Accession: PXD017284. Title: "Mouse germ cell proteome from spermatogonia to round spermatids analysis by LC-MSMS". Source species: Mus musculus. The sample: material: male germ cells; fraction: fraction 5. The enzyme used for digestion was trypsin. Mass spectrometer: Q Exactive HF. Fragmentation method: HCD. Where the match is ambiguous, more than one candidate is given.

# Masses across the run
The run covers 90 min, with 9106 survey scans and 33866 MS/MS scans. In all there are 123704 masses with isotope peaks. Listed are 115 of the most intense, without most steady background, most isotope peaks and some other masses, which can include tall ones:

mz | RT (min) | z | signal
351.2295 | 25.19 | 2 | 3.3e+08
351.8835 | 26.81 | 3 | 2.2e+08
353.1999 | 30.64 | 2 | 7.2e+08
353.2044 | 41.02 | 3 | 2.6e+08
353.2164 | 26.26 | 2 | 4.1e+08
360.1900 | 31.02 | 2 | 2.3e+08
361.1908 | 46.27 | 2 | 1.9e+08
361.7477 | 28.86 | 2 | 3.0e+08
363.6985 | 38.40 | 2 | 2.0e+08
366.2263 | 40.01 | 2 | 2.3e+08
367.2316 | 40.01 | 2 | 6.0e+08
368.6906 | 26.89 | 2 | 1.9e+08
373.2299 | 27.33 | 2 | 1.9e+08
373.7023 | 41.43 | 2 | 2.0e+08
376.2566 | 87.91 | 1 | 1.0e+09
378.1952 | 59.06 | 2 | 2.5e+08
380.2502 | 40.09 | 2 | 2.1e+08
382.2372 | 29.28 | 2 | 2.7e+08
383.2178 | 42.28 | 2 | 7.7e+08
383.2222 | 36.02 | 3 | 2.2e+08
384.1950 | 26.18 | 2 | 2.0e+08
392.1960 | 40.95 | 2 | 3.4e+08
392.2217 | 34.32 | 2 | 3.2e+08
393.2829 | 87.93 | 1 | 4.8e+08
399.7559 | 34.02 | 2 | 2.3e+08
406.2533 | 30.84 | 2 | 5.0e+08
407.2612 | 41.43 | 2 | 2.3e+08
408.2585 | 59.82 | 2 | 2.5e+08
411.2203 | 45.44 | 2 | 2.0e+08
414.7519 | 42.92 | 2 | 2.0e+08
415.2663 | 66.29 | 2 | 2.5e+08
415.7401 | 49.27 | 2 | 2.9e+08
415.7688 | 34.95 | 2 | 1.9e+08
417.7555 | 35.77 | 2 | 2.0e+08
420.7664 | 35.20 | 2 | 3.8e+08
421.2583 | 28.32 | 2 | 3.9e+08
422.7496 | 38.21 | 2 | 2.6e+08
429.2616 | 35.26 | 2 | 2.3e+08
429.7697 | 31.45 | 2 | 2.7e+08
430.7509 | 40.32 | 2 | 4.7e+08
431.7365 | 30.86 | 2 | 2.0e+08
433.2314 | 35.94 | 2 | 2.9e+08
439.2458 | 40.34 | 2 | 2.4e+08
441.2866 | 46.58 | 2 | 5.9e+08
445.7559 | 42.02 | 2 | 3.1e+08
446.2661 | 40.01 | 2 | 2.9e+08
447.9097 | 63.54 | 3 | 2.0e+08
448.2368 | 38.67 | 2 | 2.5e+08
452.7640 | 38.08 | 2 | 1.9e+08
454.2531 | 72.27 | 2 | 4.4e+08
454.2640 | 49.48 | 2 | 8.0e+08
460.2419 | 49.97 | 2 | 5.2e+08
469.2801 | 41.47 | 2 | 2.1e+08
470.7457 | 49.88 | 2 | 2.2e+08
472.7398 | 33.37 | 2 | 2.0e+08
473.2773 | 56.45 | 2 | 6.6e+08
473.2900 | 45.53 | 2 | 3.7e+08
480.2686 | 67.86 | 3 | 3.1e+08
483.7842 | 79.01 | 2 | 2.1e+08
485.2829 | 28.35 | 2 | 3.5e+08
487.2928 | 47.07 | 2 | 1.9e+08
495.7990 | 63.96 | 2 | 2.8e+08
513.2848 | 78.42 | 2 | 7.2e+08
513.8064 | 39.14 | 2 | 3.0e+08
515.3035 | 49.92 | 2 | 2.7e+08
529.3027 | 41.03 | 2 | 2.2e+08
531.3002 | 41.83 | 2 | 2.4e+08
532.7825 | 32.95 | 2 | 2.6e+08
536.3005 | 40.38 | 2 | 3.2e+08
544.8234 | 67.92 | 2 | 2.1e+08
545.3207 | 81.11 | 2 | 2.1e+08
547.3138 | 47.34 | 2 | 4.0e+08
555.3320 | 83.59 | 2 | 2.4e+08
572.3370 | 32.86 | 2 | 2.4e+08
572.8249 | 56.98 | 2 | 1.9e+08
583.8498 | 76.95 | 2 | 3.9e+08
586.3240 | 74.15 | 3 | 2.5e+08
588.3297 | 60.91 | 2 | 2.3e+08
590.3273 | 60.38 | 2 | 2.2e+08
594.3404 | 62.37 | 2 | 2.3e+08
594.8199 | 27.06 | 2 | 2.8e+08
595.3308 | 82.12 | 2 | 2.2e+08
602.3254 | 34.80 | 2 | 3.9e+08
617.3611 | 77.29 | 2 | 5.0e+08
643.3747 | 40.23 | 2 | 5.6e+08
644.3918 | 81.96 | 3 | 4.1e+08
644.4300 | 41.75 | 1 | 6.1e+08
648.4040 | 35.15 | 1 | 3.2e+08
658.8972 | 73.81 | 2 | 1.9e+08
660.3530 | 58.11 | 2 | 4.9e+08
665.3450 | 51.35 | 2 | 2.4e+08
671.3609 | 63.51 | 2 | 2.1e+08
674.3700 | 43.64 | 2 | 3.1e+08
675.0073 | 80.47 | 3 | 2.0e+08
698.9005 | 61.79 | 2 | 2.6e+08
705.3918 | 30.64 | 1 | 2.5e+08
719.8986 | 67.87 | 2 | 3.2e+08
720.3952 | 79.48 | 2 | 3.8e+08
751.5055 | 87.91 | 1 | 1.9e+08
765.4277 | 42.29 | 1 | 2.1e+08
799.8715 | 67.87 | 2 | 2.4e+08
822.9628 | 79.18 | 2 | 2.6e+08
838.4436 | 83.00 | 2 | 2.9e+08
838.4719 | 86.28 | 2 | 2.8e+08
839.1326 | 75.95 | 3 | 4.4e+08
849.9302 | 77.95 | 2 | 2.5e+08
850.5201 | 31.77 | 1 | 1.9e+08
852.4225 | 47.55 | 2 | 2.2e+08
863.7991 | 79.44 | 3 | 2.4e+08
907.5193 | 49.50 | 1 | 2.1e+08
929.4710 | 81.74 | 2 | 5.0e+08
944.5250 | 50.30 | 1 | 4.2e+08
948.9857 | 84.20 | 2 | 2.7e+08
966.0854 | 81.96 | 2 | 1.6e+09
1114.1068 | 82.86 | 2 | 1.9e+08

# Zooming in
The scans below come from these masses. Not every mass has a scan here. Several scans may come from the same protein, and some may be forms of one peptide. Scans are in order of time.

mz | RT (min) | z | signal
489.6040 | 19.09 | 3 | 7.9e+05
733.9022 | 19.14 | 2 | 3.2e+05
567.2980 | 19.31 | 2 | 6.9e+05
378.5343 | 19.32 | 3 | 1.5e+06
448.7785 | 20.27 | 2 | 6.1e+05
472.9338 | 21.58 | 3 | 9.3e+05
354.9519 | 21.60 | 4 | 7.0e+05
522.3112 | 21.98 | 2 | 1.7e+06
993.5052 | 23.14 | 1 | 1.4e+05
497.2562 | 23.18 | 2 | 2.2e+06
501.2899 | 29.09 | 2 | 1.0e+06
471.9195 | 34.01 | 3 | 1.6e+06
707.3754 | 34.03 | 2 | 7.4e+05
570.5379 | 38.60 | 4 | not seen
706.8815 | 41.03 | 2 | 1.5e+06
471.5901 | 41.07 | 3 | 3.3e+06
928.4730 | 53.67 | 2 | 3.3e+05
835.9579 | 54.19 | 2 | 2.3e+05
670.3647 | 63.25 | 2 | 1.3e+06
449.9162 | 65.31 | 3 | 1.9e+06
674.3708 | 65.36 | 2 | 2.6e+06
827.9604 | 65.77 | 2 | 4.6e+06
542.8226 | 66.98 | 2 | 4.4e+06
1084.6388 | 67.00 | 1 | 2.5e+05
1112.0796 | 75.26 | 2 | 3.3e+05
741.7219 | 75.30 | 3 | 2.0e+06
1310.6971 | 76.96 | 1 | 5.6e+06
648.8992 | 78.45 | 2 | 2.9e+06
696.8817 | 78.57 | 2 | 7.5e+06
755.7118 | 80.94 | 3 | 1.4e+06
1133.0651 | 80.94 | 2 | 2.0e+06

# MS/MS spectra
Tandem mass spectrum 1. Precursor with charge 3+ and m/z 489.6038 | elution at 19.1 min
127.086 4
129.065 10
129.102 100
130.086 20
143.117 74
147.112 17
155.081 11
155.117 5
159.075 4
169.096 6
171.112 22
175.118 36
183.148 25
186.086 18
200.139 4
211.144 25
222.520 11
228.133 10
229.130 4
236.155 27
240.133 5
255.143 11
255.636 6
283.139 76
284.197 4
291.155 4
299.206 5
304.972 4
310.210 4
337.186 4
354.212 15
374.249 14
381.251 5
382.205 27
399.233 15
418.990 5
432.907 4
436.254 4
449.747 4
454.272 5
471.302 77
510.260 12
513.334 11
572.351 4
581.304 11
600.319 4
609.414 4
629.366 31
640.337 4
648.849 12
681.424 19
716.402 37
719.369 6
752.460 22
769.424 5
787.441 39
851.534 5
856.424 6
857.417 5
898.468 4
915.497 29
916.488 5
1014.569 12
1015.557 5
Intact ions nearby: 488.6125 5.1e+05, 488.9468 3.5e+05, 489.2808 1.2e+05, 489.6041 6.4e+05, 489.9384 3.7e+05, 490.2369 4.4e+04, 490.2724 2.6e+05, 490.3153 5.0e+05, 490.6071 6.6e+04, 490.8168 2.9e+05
Peak labels: 175.12 = y1, 374.25 = y3, 471.30 = y4, 236.16 = y4++, 572.35 = y5, 629.37 = y6, 716.40 = y7, 787.44 = y8, 915.50 = y9, 1014.57 = y10, 648.85 = y13++, 171.11 = b2, 454.27 = y4-NH3, 769.42 = y8-H2O, 898.47 = y9-NH3, 640.34 = y13-NH3++, 143.12 = a2, 127.09 = PG-CO internal, 155.08 = PG internal, 159.08 = AS internal, 169.10 = PA internal, 186.09 = GQ internal, 200.14 = AK internal, 228.13 = QV internal, 283.14 = PGQ internal, 382.21 = VPGQ internal, 581.30 = PGQVQA internal
Peptide call: AVPGQVQASGTPAKR 0.99
From: Active regulator of SIRT1 (Rps19bp1, Q8C6B9)

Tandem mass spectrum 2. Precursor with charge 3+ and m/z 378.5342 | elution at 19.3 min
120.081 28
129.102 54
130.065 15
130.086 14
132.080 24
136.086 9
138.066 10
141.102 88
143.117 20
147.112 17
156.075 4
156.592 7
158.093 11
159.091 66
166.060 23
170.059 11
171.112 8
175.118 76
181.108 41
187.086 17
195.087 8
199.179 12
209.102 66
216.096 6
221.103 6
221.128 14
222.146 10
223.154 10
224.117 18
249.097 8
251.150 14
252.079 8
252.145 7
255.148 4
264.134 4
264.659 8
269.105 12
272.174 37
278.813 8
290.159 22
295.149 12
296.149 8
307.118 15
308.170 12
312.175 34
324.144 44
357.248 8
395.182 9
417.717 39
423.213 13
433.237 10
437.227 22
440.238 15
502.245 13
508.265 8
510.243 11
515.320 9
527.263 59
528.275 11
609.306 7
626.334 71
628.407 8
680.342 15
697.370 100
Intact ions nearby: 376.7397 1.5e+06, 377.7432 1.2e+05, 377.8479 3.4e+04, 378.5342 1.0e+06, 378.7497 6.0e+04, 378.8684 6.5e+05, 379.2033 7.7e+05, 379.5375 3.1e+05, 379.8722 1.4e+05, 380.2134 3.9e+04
Peak labels: 175.12 = y1, 312.18 = y2, 156.59 = y2++, 440.24 = y3, 527.26 = y4, 264.13 = y4++, 626.33 = y5, 697.37 = y6, 417.72 = y7++, 278.81 = y7+++, 437.23 = b3, 508.27 = b4, 158.09 = y1-NH3, 295.15 = y2-NH3, 423.21 = y3-NH3, 510.24 = y4-NH3, 609.31 = y5-NH3, 680.34 = y6-NH3, 502.25 = y8-NH3++, 272.17 = a2, 143.12 = AV-CO internal, 171.11 = AV internal, 181.11 = HA-CO internal, 209.10 = HA internal, 216.10 = SQ internal, 296.15 = WH-CO internal, 308.17 = HAV internal, 324.14 = WH internal, 395.18 = WHA internal, 159.09 = imm W
Peptide call: LWHAVSQHR 0.99
From: Mitogen-activated protein kinase kinase kinase 15 (Map3k15, A2AQW0)

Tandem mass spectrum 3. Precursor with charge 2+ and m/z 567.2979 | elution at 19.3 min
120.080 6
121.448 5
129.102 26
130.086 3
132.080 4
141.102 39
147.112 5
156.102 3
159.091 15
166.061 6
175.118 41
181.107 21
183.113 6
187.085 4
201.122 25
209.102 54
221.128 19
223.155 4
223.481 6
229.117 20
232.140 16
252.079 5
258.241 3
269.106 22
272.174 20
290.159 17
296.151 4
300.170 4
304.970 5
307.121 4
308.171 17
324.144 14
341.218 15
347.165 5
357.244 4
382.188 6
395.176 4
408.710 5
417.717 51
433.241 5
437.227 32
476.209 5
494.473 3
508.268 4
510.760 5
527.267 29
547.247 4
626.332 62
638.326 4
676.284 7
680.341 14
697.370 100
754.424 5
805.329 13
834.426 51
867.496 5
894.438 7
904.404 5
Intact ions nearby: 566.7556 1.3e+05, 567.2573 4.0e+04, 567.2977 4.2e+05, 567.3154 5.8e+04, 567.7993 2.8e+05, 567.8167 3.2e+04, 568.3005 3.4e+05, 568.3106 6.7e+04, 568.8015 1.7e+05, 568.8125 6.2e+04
The same neutral mass as scan 2, at another charge and at about the same time. Shared peaks include scan 2's b3, b4, y1, y4, y5, y6 and y7++.
Peak labels: 175.12 = y1, 527.27 = y4, 626.33 = y5, 697.37 = y6, 834.43 = y7, 417.72 = y7++, 510.76 = y8++, 300.17 = b2, 437.23 = b3, 508.27 = b4, 680.34 = y6-NH3, 408.71 = y7-H2O++, 272.17 = a2, 181.11 = HA-CO internal, 209.10 = HA internal, 296.15 = WH-CO internal, 308.17 = HAV internal, 324.14 = WH internal, 159.09 = imm W
Peptide call: LWHAVSQHR 0.99
From: Mitogen-activated protein kinase kinase kinase 15 (Map3k15, A2AQW0)

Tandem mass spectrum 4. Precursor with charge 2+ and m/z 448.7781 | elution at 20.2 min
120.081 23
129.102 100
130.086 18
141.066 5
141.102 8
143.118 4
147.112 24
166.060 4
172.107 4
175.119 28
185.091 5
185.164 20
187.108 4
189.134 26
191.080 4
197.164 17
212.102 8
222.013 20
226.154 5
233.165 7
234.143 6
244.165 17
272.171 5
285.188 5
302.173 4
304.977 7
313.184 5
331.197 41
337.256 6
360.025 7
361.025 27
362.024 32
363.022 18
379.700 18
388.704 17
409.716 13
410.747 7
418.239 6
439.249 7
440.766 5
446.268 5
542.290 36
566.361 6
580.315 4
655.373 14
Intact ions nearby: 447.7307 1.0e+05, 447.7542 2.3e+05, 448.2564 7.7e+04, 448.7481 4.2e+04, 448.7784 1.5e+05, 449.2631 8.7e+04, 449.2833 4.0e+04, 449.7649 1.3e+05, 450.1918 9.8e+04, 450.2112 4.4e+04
Peak labels: 147.11 = y1, 234.14 = y2, 331.20 = y3, 542.29 = y5, 655.37 = y6, 566.36 = b5, 129.10 = y1-H2O, 130.09 = y1-NH3, 313.18 = y3-H2O, 337.26 = b3-H2O
Peptide call: KLIPNPSK 0.99
From: Ribonuclease P protein subunit p38 (Rpp38, Q80UU2)

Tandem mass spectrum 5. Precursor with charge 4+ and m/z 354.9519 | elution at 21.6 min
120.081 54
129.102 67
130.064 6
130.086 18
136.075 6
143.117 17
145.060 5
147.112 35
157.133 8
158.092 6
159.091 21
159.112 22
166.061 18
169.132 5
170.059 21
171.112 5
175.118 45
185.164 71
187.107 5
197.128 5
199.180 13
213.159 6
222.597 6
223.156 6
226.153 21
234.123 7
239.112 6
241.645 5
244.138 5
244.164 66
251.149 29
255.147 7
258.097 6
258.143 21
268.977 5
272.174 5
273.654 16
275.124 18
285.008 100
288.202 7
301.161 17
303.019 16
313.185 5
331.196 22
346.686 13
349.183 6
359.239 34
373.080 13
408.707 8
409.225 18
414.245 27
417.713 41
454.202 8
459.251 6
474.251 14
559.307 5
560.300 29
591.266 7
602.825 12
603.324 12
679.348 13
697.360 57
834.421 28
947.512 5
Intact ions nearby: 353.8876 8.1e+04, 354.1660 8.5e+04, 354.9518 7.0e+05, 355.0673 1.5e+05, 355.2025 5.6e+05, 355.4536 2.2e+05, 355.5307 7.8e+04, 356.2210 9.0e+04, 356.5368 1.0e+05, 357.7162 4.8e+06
Peak labels: 147.11 = y1, 244.16 = y2, 331.20 = y3, 459.25 = y4, 560.30 = y5, 697.36 = y6, 349.18 = y6++, 834.42 = y7, 417.71 = y7++, 947.51 = y8, 474.25 = y8++, 559.31 = y10++, 602.83 = y11++, 213.16 = b2, 129.10 = y1-H2O, 130.09 = y1-NH3, 226.15 = y2-H2O, 313.19 = y3-H2O, 679.35 = y6-H2O, 408.71 = y7-H2O++, 185.16 = a2, 258.14 = SGI internal, 454.20 = HTQS internal, 603.32 = y11++ isotope
Peptide call: IVSGIIHHTQSPK 0.99
From: Myotubularin-related protein 12 (Mtmr12, Q80TA6)

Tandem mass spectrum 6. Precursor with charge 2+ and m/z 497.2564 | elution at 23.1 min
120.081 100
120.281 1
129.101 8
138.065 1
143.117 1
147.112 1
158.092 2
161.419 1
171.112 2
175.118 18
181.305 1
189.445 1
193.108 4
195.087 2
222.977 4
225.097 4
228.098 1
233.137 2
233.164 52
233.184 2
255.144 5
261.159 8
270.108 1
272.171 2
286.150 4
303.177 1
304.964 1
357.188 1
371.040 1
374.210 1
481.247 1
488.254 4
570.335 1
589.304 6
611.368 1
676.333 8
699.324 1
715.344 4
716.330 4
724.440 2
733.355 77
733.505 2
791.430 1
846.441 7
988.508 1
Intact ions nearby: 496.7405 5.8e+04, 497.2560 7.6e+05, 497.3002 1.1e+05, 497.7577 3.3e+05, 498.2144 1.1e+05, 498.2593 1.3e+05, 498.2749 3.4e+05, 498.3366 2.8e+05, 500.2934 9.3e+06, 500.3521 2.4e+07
Peak labels: 175.12 = y1, 303.18 = y2, 374.21 = y3, 488.25 = y4, 589.30 = y5, 676.33 = y6, 733.36 = y7, 846.44 = y8, 261.16 = b2, 158.09 = y1-NH3, 286.15 = y2-NH3, 357.19 = y3-NH3, 715.34 = y7-H2O, 716.33 = y7-NH3, 233.16 = a2, 143.12 = LG-CO internal, 171.11 = LG internal, 120.08 = imm F
Peptide call: FLGSTNAQR 0.99
From: Mitofusin-1 (Mfn1, Q811U4)

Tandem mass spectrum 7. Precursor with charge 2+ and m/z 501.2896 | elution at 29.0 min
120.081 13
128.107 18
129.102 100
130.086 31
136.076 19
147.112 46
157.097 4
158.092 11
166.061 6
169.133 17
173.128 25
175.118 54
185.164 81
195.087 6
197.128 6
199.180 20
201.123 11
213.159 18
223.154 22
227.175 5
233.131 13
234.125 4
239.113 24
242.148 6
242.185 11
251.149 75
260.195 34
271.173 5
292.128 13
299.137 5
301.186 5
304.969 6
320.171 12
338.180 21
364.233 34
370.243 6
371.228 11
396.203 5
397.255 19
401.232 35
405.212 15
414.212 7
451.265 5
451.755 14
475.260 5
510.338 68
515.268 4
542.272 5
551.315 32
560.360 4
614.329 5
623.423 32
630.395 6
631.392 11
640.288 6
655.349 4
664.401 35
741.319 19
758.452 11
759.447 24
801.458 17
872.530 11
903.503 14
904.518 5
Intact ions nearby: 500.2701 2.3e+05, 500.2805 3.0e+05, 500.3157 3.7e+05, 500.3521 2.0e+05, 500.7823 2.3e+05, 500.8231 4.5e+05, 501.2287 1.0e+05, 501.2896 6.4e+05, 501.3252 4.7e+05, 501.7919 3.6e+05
Peak labels: 147.11 = y1, 260.20 = y2, 551.32 = y4, 664.40 = y5, 801.46 = y6, 401.23 = y6++, 451.76 = y7++, 201.12 = b2, 338.18 = b3, 451.27 = b4, 614.33 = b5, 129.10 = y1-H2O, 130.09 = y1-NH3, 242.19 = y2-H2O, 370.24 = y3-H2O, 371.23 = y3-NH3, 320.17 = b3-H2O, 173.13 = a2, 405.21 = LYQ internal, 414.21 = HLY internal, 542.27 = HLYQ internal, 136.08 = imm Y
Peptide call: VTHLYQLK 0.99
From: Vacuolar protein sorting-associated protein 11 homolog (Vps11, Q91W86)

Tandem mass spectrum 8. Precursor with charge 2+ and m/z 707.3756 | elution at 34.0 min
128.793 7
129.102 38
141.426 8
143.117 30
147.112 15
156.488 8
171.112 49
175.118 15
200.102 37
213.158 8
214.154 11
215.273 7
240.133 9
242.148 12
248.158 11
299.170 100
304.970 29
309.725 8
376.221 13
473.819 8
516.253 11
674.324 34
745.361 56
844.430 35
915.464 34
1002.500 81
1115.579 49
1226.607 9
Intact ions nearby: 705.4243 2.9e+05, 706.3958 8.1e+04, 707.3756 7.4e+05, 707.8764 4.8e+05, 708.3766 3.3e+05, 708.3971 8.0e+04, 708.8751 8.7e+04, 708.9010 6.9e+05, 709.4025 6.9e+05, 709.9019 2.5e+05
Peak labels: 147.11 = y1, 248.16 = y2, 516.25 = y4, 674.32 = y6, 745.36 = y7, 844.43 = y8, 915.46 = y9, 1002.50 = y10, 1115.58 = y11, 171.11 = b2, 299.17 = b3, 129.10 = y1-H2O, 1226.61 = y12-NH3, 143.12 = a2, 200.10 = AQ internal, 214.15 = QL-CO internal, 242.15 = QL internal
Peptide call: VAQLSAVAGTHMTK 0.99
From: DDB1 and CUL4 associated factor 8 like (Dcaf8l, A2AHY8)

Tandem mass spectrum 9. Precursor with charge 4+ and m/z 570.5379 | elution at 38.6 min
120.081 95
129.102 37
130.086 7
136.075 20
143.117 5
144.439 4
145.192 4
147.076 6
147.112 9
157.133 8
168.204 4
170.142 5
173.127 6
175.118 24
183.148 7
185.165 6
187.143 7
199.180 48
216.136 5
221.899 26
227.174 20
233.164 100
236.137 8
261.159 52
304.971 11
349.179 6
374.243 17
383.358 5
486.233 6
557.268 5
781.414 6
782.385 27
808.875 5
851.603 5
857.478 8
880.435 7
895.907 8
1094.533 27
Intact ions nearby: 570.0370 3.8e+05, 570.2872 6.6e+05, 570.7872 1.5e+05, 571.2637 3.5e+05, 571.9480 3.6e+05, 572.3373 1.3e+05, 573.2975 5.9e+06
Peak labels: 175.12 = y1, 349.18 = y3, 486.23 = y4, 557.27 = y5, 782.39 = y7, 1094.53 = y10, 808.88 = y16++, 895.91 = y18++, 261.16 = b2, 374.24 = b3, 233.16 = a2, 199.18 = IL-CO internal, 227.17 = IL internal, 120.08 = imm F
Peptide call: FILISSGGPSSHPSQPQAHSSR with an M+2 precursor 0.90
From: Forkhead box protein M1 (Foxm1, O08696)

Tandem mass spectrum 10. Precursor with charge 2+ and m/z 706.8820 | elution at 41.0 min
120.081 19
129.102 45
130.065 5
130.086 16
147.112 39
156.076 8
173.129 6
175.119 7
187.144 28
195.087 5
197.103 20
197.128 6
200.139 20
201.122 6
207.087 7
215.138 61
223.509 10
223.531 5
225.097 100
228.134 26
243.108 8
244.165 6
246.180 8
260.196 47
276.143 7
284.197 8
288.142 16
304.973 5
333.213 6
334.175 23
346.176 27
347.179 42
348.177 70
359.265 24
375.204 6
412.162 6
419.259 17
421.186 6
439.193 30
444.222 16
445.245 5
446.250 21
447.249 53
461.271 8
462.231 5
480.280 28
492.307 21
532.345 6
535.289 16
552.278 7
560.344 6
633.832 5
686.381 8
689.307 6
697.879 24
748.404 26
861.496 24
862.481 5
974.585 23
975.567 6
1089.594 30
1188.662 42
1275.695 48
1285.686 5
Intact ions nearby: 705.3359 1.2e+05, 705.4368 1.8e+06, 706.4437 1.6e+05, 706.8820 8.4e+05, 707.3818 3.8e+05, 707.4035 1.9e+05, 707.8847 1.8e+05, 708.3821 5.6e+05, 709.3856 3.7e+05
Peak labels: 147.11 = y1, 535.29 = y5, 748.40 = y7, 861.50 = y8, 974.59 = y9, 1089.59 = y10, 1188.66 = y11, 1275.70 = y12, 225.10 = b2, 439.19 = b4, 552.28 = b5, 633.83 = b12++, 129.10 = y1-H2O, 130.09 = y1-NH3, 207.09 = b2-H2O, 421.19 = b4-H2O, 197.10 = a2, 697.88 = p-H2O++, 284.20 = LIG internal, 120.08 = imm F
Peptide call: HSVDLIGRPFGSK 0.99
From: tRNA (adenine(58)-N(1))-methyltransferase catalytic subunit TRMT61A (Trmt61a, Q80XC2)

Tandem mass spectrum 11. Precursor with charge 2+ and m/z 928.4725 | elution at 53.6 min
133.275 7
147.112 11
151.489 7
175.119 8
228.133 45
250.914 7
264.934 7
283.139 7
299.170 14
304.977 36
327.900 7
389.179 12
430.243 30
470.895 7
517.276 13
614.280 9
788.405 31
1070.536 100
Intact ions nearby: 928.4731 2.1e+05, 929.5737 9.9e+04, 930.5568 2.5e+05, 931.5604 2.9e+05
Peak labels: 175.12 = y1, 788.41 = y7, 1070.54 = y10, 228.13 = b2, 283.14 = QPG internal, 299.17 = QLG internal, 389.18 = PYQ internal
Peptide call: VQLGPYQPGQPAAC(cam)TLR 0.90
From: FERM domain-containing protein 8 (Frmd8, Q3UFK8)

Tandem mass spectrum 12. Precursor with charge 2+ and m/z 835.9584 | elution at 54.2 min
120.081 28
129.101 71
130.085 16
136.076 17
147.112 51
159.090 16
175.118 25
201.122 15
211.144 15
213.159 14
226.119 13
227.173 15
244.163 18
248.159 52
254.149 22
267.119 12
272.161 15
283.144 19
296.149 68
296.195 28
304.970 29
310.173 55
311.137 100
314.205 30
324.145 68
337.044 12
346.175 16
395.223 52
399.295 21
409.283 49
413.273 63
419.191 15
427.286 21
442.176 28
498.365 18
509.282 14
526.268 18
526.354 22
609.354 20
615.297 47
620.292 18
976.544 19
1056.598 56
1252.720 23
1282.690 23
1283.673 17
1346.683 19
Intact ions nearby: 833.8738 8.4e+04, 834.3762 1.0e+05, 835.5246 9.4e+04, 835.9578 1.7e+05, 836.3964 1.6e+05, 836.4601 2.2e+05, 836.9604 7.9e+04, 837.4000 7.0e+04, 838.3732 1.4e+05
Peak labels: 147.11 = y1, 244.16 = y2, 1056.60 = y9, 1252.72 = y11, 201.12 = b2, 272.16 = b3, 419.19 = b4, 129.10 = y1-H2O, 130.09 = y1-NH3, 254.15 = b3-H2O, 120.08 = imm F
Peptide call: LSAM(ox)PVPFTPELKPK 0.90
From: High mobility group nucleosome-binding domain-containing protein 5 (Hmgn5, Q9JL35)

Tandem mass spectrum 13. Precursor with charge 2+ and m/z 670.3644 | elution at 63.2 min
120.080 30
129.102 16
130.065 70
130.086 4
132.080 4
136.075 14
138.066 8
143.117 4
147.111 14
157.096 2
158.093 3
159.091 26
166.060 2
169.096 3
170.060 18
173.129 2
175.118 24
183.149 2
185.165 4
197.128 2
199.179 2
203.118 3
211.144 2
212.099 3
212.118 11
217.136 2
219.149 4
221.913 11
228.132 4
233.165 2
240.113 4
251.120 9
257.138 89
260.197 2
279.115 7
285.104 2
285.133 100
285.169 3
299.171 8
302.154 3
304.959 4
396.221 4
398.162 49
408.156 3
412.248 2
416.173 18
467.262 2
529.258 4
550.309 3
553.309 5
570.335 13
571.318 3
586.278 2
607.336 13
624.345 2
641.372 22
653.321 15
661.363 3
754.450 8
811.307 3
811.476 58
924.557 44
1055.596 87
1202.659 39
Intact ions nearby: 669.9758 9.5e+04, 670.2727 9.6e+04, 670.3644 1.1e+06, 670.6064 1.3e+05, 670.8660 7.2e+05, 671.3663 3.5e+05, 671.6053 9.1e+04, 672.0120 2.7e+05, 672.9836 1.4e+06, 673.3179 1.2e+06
Peak labels: 175.12 = y1, 570.34 = y5, 641.37 = y6, 754.45 = y7, 811.48 = y8, 924.56 = y9, 1055.60 = y10, 1202.66 = y11, 285.13 = b2, 416.17 = b3, 529.26 = b4, 586.28 = b5, 158.09 = y1-NH3, 553.31 = y5-NH3, 624.35 = y6-NH3, 398.16 = b3-H2O, 257.14 = a2, 661.36 = p-H2O++, 169.10 = AP internal, 228.13 = NL internal, 251.12 = FM-CO internal, 279.12 = FM internal, 299.17 = NLA internal, 302.15 = MLG internal, 396.22 = IAPN internal, 120.08 = imm F
Peptide call: HFMLGIAPNLAR 0.99
From: D-glucuronyl C5-epimerase (Glce, Q9EPS3)

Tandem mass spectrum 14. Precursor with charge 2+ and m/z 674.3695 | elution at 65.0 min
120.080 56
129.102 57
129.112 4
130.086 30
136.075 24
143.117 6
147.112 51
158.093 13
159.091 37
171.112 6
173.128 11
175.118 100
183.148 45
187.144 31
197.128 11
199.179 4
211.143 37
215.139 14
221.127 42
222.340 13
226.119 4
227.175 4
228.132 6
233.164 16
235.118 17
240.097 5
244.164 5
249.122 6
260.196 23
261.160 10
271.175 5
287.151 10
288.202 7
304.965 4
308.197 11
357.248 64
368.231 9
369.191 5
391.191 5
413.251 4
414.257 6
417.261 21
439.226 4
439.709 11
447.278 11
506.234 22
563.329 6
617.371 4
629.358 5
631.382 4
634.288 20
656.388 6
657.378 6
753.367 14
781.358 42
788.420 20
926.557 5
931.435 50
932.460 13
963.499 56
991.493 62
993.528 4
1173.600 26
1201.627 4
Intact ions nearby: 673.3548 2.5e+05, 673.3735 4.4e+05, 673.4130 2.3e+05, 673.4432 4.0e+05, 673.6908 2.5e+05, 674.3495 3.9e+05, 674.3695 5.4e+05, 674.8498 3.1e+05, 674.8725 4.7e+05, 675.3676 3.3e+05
Peak labels: 147.11 = y1, 260.20 = y2, 357.25 = y3, 506.23 = b4, 634.29 = b5, 781.36 = b6, 439.71 = b7++, 991.49 = b8, 1201.63 = b10, 129.10 = y1-H2O, 130.09 = y1-NH3, 287.15 = b2-NH3, 129.11 = a1, 753.37 = a6, 963.50 = a8, 308.20 = PLP internal, 120.08 = imm F
Peptide call: RFSDQFPLPLK 0.99
From: Transportin-1 (Tnpo1, Q8BFY9)

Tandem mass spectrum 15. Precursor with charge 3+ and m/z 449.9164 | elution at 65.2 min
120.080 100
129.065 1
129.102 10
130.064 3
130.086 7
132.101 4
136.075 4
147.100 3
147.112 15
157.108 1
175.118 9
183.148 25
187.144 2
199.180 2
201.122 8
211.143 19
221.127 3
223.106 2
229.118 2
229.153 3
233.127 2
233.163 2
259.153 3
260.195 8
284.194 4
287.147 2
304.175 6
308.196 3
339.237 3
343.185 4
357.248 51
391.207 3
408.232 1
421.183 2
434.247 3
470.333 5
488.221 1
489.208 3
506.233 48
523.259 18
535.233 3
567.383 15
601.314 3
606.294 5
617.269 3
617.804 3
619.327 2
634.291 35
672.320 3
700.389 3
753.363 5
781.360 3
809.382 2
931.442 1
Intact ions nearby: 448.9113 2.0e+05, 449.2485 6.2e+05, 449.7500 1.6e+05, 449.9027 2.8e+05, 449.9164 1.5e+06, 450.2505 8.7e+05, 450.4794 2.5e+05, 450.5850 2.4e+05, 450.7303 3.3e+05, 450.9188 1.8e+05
Same neutral mass as scan 14, in a different charge state and at about the same time. Shared peaks include scan 14's b4, b5, b6, y1, y2 and y3.
Peak labels: 147.11 = y1, 260.20 = y2, 357.25 = y3, 470.33 = y4, 567.38 = y5, 284.19 = y5++, 304.18 = b2, 391.21 = b3, 506.23 = b4, 634.29 = b5, 781.36 = b6, 601.31 = b10++, 129.10 = y1-H2O, 130.09 = y1-NH3, 339.24 = y3-H2O, 287.15 = b2-NH3, 488.22 = b4-H2O, 489.21 = b4-NH3, 617.27 = b5-NH3, 606.29 = a5, 753.36 = a6, 183.15 = PL-CO internal, 211.14 = PL internal, 308.20 = PLP internal, 120.08 = imm F
Peptide call: RFSDQFPLPLK 0.99
From: Transportin-1 (Tnpo1, Q8BFY9)

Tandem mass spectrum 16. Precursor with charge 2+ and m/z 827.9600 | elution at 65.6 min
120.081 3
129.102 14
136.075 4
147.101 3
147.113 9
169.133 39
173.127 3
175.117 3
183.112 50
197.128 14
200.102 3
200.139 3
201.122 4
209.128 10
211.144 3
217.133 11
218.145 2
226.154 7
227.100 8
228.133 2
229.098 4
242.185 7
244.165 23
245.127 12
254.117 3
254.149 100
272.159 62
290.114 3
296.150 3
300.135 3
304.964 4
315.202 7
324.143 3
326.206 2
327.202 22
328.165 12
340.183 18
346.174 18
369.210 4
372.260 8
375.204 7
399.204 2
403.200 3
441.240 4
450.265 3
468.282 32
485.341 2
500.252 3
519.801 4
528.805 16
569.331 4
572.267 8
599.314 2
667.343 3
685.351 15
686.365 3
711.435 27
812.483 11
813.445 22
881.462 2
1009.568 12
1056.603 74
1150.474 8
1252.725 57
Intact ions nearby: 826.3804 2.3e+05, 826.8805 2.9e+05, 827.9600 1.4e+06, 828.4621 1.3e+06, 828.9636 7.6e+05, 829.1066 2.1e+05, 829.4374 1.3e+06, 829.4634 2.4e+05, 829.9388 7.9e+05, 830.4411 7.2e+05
Against scan 12, this peptide measures about 16.00 Da lighter. Recurring here: scan 12's b2, b3, y1, y2, y9 and y11. Shifted by that mass: scan 12's b4 to 403.20.
Peak labels: 147.11 = y1, 244.17 = y2, 372.26 = y3, 485.34 = y4, 711.44 = y6, 812.48 = y7, 1056.60 = y9, 528.81 = y9++, 1252.73 = y11, 201.12 = b2, 272.16 = b3, 403.20 = b4, 500.25 = b5, 599.31 = b6, 129.10 = y1-H2O, 226.15 = y2-H2O, 519.80 = y9-H2O++, 569.33 = y10-H2O++, 183.11 = b2-H2O, 254.15 = b3-H2O, 173.13 = a2, 375.20 = a4, 169.13 = PV-CO internal, 197.13 = PV internal, 217.13 = PF-CO internal, 227.10 = PE internal, 229.10 = MP internal, 242.19 = LK internal, 245.13 = PF internal, 290.11 = SAM internal, 300.14 = AMP internal, 328.17 = MPV internal, 340.18 = PEL internal, 346.17 = PFT internal, 399.20 = AMPV internal, 468.28 = PELK internal, 572.27 = PFTPE internal, 685.35 = PFTPEL internal, 120.08 = imm F
Peptide call: LSAMPVPFTPELKPK 0.99
From: High mobility group nucleosome-binding domain-containing protein 5 (Hmgn5, Q9JL35)

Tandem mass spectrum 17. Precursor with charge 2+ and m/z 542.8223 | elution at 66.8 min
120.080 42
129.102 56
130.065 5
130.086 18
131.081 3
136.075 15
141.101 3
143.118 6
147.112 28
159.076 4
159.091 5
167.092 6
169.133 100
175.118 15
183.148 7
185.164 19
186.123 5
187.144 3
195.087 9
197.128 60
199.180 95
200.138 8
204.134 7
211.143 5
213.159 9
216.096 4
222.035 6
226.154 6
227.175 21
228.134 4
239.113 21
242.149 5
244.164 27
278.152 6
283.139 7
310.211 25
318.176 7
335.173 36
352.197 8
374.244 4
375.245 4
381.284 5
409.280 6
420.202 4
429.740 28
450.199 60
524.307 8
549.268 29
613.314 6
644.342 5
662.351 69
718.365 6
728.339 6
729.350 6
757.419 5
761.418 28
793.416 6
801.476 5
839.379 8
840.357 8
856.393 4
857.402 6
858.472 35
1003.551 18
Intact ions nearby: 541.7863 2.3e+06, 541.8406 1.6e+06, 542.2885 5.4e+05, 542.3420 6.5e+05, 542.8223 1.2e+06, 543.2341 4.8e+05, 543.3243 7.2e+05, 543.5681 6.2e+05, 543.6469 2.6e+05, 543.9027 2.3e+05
Peak labels: 147.11 = y1, 278.15 = y2, 335.17 = y3, 450.20 = y4, 549.27 = y5, 662.35 = y6, 761.42 = y7, 858.47 = y8, 429.74 = y8++, 227.18 = b2, 129.10 = y1-H2O, 130.09 = y1-NH3, 199.18 = a2, 169.13 = PV-CO internal, 183.15 = IP-CO internal, 185.16 = VL-CO internal, 197.13 = PV internal, 211.14 = IP internal, 213.16 = VL internal, 310.21 = IPV internal, 409.28 = PVLV internal, 524.31 = PVLVN(deam) internal
Peptide call: LIPVLVN(deam)GMK 0.99
From: Transportin-1 (Tnpo1, Q8BFY9)

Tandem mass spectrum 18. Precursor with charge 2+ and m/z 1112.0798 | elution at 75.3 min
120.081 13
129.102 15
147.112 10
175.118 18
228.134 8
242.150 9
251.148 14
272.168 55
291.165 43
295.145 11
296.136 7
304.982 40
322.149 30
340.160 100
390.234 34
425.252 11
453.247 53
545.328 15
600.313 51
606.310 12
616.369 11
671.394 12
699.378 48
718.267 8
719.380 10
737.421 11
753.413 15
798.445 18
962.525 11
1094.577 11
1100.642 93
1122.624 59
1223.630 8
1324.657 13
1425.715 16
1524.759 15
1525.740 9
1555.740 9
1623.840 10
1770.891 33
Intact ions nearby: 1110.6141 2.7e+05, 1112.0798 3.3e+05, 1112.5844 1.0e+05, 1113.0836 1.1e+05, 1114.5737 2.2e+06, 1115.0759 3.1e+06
Peak labels: 147.11 = y1, 291.17 = y3, 390.23 = y4, 753.41 = y7, 1094.58 = y10, 1223.63 = y11, 1324.66 = y12, 1425.72 = y13, 1524.76 = y14, 1623.84 = y15, 1770.89 = y16, 340.16 = b3, 453.25 = b4, 600.31 = b5, 699.38 = b6, 798.45 = b7, 129.10 = y1-H2O, 962.53 = y9-H2O, 322.15 = b3-H2O, 228.13 = VQ internal, 251.15 = HL internal, 120.08 = imm F
Peptide call: TTHLFVVTTENVQSYIVSGK 0.99
From: Vacuolar protein sorting-associated protein 11 homolog (Vps11, Q91W86)

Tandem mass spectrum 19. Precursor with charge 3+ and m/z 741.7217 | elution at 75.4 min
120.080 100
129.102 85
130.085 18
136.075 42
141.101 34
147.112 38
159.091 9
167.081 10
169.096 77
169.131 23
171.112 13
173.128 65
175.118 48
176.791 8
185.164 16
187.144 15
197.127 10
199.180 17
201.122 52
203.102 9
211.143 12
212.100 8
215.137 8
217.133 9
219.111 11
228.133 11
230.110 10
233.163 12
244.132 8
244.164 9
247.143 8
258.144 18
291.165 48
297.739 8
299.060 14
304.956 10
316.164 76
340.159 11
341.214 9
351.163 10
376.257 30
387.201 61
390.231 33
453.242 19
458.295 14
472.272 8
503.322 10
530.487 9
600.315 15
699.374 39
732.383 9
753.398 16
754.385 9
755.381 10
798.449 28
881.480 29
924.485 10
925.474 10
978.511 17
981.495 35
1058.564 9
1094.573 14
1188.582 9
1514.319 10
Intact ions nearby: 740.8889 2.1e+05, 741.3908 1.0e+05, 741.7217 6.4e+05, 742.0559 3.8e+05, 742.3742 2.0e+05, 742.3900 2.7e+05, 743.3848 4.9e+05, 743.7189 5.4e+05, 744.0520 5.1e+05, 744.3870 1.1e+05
Same neutral mass as scan 18, at another charge and at about the same time. Shared peaks include scan 18's b5, b6, b7, y1, y3, y4, y7 and y10.
Peak labels: 147.11 = y1, 291.17 = y3, 390.23 = y4, 503.32 = y5, 753.40 = y7, 881.48 = y8, 1094.57 = y10, 203.10 = b2, 340.16 = b3, 453.24 = b4, 600.32 = b5, 699.37 = b6, 798.45 = b7, 129.10 = y1-H2O, 130.09 = y1-NH3, 754.39 = y14-NH3++, 120.08 = imm F, 136.08 = imm Y
Peptide call: TTHLFVVTTENVQSYIVSGK 0.99
From: Vacuolar protein sorting-associated protein 11 homolog (Vps11, Q91W86)

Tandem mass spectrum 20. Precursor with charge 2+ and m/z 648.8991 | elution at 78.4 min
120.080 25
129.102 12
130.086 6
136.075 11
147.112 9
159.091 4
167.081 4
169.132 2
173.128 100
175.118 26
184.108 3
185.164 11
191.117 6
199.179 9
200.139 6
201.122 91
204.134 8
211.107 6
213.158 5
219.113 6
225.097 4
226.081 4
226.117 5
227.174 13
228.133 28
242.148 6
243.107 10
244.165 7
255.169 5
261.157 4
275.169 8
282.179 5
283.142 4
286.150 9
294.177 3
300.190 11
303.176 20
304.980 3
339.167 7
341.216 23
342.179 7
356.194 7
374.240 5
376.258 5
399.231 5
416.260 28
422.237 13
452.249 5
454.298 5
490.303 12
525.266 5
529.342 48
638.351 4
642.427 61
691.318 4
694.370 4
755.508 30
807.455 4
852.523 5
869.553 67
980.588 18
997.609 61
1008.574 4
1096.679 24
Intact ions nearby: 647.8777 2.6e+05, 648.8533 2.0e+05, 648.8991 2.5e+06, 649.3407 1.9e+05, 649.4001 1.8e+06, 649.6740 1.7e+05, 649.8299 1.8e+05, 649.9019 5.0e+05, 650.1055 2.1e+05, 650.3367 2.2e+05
Peak labels: 175.12 = y1, 303.18 = y2, 416.26 = y3, 529.34 = y4, 642.43 = y5, 755.51 = y6, 869.55 = y7, 997.61 = y8, 1096.68 = y9, 201.12 = b2, 300.19 = b3, 286.15 = y2-NH3, 399.23 = y3-NH3, 852.52 = y7-NH3, 980.59 = y8-NH3, 282.18 = b3-H2O, 525.27 = b5-NH3, 638.35 = b6-NH3, 173.13 = a2, 185.16 = LV-CO internal, 199.18 = LL-CO internal, 200.14 = VQ-CO internal, 213.16 = LV internal, 227.17 = LL internal, 228.13 = VQ internal, 242.15 = IQ internal, 243.11 = QN internal, 341.22 = LVQ internal, 342.18 = VQN internal, 356.19 = QNL internal, 454.30 = NLLL internal
Peptide call: SLVQNLLLIQR 0.99
From: Mitogen-activated protein kinase kinase kinase 15 (Map3k15, A2AQW0)

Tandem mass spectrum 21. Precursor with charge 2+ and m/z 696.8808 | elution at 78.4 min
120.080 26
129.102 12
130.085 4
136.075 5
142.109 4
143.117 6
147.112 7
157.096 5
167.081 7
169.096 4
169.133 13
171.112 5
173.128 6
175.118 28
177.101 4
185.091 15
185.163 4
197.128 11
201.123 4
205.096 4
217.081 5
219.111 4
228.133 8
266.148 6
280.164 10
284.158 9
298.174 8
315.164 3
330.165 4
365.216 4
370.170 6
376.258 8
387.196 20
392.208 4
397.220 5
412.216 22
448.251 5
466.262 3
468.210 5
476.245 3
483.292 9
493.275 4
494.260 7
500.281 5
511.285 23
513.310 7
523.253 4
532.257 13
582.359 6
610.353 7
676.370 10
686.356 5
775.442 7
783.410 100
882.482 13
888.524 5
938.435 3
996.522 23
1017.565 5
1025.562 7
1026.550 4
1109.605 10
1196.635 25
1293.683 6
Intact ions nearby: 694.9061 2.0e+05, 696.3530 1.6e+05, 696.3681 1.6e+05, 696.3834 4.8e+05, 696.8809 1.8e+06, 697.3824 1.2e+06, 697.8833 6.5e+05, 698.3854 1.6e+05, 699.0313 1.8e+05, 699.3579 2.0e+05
Peak labels: 175.12 = y1, 387.20 = y3, 500.28 = y4, 686.36 = y5, 783.41 = y6, 392.21 = y6++, 882.48 = y7, 996.52 = y8, 1109.61 = y9, 1196.64 = y10, 1293.68 = y11, 197.13 = b2, 284.16 = b3, 511.29 = b5, 610.35 = b6, 370.17 = y3-NH3, 266.15 = b3-H2O, 493.28 = b5-H2O, 494.26 = b5-NH3, 169.13 = a2, 483.29 = a5, 582.36 = a6, 157.10 = PS-CO internal, 167.08 = PS-H2O internal, 173.13 = SL-CO internal, 185.09 = PS internal, 201.12 = SL internal, 228.13 = LN internal, 280.16 = PSL-H2O internal, 298.17 = PSL internal, 315.16 = SLN internal, 397.22 = PWL internal, 412.22 = PSLN internal
Peptide call: VPSLNVPWLPDR 0.99
From: Ribonuclease P protein subunit p38 (Rpp38, Q80UU2)

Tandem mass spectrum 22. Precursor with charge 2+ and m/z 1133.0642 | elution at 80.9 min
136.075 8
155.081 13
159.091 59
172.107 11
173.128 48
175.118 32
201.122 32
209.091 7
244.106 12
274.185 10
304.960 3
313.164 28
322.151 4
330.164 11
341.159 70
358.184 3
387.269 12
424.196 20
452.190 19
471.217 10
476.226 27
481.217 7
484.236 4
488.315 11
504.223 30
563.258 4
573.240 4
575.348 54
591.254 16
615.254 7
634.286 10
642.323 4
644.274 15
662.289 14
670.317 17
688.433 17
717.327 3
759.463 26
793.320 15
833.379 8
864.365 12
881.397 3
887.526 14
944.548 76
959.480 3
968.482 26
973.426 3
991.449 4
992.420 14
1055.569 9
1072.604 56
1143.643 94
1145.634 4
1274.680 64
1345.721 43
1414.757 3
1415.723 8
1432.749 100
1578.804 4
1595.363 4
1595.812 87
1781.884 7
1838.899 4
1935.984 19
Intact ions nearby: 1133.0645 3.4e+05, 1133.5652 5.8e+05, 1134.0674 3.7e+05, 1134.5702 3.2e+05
Peak labels: 175.12 = y1, 274.19 = y2, 387.27 = y3, 488.32 = y4, 575.35 = y5, 688.43 = y6, 759.46 = y7, 887.53 = y8, 944.55 = y9, 1072.60 = y10, 1143.64 = y11, 1274.68 = y12, 1345.72 = y13, 1432.75 = y14, 1595.81 = y15, 1781.88 = y16, 1838.90 = y17, 968.48 = y18++, 201.12 = b2, 330.16 = b3, 484.24 = b5, 670.32 = b6, 833.38 = b7, 991.45 = b9, 1055.57 = y10-NH3, 1415.72 = y14-NH3, 959.48 = y18-H2O++, 973.43 = b9-H2O, 173.13 = a2, 642.32 = a6, 155.08 = PG internal, 244.11 = GW internal, 341.16 = PGW internal, 504.22 = PGWY internal, 591.25 = PGWYS internal, 662.29 = PGWYSA internal, 136.08 = imm Y, 159.09 = imm W
Peptide call: SLEPGWYSAMAQGQAISTLVR 0.99
From: D-glucuronyl C5-epimerase (Glce, Q9EPS3)

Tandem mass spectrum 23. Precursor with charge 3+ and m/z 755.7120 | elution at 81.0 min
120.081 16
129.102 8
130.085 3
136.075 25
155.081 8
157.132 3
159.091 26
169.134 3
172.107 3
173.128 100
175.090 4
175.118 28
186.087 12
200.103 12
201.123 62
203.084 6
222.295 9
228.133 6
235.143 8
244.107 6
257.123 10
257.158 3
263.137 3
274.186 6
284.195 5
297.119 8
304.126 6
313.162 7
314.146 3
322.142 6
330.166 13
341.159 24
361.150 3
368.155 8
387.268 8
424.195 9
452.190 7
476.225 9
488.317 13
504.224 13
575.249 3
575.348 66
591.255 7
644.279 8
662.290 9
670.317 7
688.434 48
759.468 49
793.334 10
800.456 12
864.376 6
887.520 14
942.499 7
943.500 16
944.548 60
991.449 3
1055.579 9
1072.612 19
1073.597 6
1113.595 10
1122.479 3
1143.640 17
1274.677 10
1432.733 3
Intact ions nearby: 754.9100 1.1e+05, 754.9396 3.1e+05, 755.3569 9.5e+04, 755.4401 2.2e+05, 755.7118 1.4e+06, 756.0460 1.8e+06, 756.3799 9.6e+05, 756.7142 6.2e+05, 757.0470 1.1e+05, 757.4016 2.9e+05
Same neutral mass as scan 22, in a different charge state and at about the same time. Recurring here: scan 22's y5, y6, y7, y8, y9, y10, y11 and y12.
Peak labels: 175.12 = y1, 274.19 = y2, 387.27 = y3, 488.32 = y4, 575.35 = y5, 688.43 = y6, 759.47 = y7, 887.52 = y8, 944.55 = y9, 1072.61 = y10, 1143.64 = y11, 1274.68 = y12, 201.12 = b2, 330.17 = b3, 670.32 = b6, 991.45 = b9, 1122.48 = b10, 257.16 = y2-NH3, 1055.58 = y10-NH3, 173.13 = a2, 155.08 = PG internal, 172.11 = AQ-CO internal, 175.09 = AM-CO internal, 186.09 = QG internal, 200.10 = AQ internal, 203.08 = AM internal, 244.11 = GW internal, 257.12 = AQG internal, 314.15 = QGQ internal, 341.16 = PGW internal, 361.15 = SAMA internal, 504.22 = PGWY internal, 591.26 = PGWYS internal, 662.29 = PGWYSA internal, 136.08 = imm Y, 159.09 = imm W
Peptide call: SLEPGWYSAMAQGQAISTLVR 0.99
From: D-glucuronyl C5-epimerase (Glce, Q9EPS3)

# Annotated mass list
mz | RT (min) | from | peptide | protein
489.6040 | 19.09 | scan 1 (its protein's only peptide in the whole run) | AVPGQVQASGTPAKR | Rps19bp1 (rests on one peptide)
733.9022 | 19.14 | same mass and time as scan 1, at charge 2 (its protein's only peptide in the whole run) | AVPGQVQASGTPAKR | Rps19bp1 (rests on one peptide)
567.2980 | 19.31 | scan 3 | LWHAVSQHR | Map3k15
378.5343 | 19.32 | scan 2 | LWHAVSQHR | Map3k15
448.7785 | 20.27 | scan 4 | KLIPNPSK | Rpp38
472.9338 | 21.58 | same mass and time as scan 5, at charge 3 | IVSGIIHHTQSPK | Mtmr12
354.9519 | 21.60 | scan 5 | IVSGIIHHTQSPK | Mtmr12
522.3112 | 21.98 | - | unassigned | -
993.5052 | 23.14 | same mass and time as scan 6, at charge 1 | FLGSTNAQR | Mfn1
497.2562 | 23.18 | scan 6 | FLGSTNAQR | Mfn1
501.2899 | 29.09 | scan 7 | VTHLYQLK | Vps11
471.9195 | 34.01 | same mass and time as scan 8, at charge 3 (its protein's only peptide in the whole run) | VAQLSAVAGTHMTK | Dcaf8l (rests on one peptide)
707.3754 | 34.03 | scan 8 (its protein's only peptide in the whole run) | VAQLSAVAGTHMTK | Dcaf8l (rests on one peptide)
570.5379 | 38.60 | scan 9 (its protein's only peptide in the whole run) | FILISSGGPSSHPSQPQAHSSR with an M+2 precursor | Foxm1 (rests on one peptide)
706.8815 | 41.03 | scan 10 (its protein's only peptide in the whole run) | HSVDLIGRPFGSK | Trmt61a (rests on one peptide)
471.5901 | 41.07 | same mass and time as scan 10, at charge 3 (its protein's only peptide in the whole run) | HSVDLIGRPFGSK | Trmt61a (rests on one peptide)
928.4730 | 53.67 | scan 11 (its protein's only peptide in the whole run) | VQLGPYQPGQPAAC(cam)TLR | Frmd8 (rests on one peptide)
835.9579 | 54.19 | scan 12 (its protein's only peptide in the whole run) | LSAM(ox)PVPFTPELKPK | Hmgn5 (rests on one peptide)
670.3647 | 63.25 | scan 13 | HFMLGIAPNLAR | Glce
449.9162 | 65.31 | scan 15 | RFSDQFPLPLK | Tnpo1
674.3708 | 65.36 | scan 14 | RFSDQFPLPLK | Tnpo1
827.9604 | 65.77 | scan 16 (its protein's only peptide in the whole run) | LSAMPVPFTPELKPK | Hmgn5 (rests on one peptide)
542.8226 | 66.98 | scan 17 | LIPVLVN(deam)GMK | Tnpo1
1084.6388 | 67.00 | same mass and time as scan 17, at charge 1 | LIPVLVN(deam)GMK | Tnpo1
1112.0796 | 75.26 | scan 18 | TTHLFVVTTENVQSYIVSGK | Vps11
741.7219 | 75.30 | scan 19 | TTHLFVVTTENVQSYIVSGK | Vps11
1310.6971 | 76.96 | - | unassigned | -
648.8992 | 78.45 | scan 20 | SLVQNLLLIQR | Map3k15
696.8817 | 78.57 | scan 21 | VPSLNVPWLPDR | Rpp38
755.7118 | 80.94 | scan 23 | SLEPGWYSAMAQGQAISTLVR | Glce
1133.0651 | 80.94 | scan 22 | SLEPGWYSAMAQGQAISTLVR | Glce

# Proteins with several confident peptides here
- Scans 2, 3 and 20: 2 peptides of Mitogen-activated protein kinase kinase kinase 15 (Map3k15, A2AQW0). These scans cover residues 488-498 and 1315-1323 of its 1331 residues.
- Scans 4 and 21: 2 peptides of Ribonuclease P protein subunit p38 (Rpp38, Q80UU2). These scans cover residues 195-206 and 260-267 of its 280 residues.
- Scans 7, 18 and 19: 2 peptides of Vacuolar protein sorting-associated protein 11 homolog (Vps11, Q91W86). These scans cover residues 87-94 and 200-219 of its 941 residues.
- Scans 13, 22 and 23: 2 peptides of D-glucuronyl C5-epimerase (Glce, Q9EPS3). These scans cover residues 437-457 and 565-576 of its 618 residues.
- Scans 14, 15 and 17: 2 peptides of Transportin-1 (Tnpo1, Q8BFY9). These scans cover residues 308-317 and 879-889 of its 898 residues.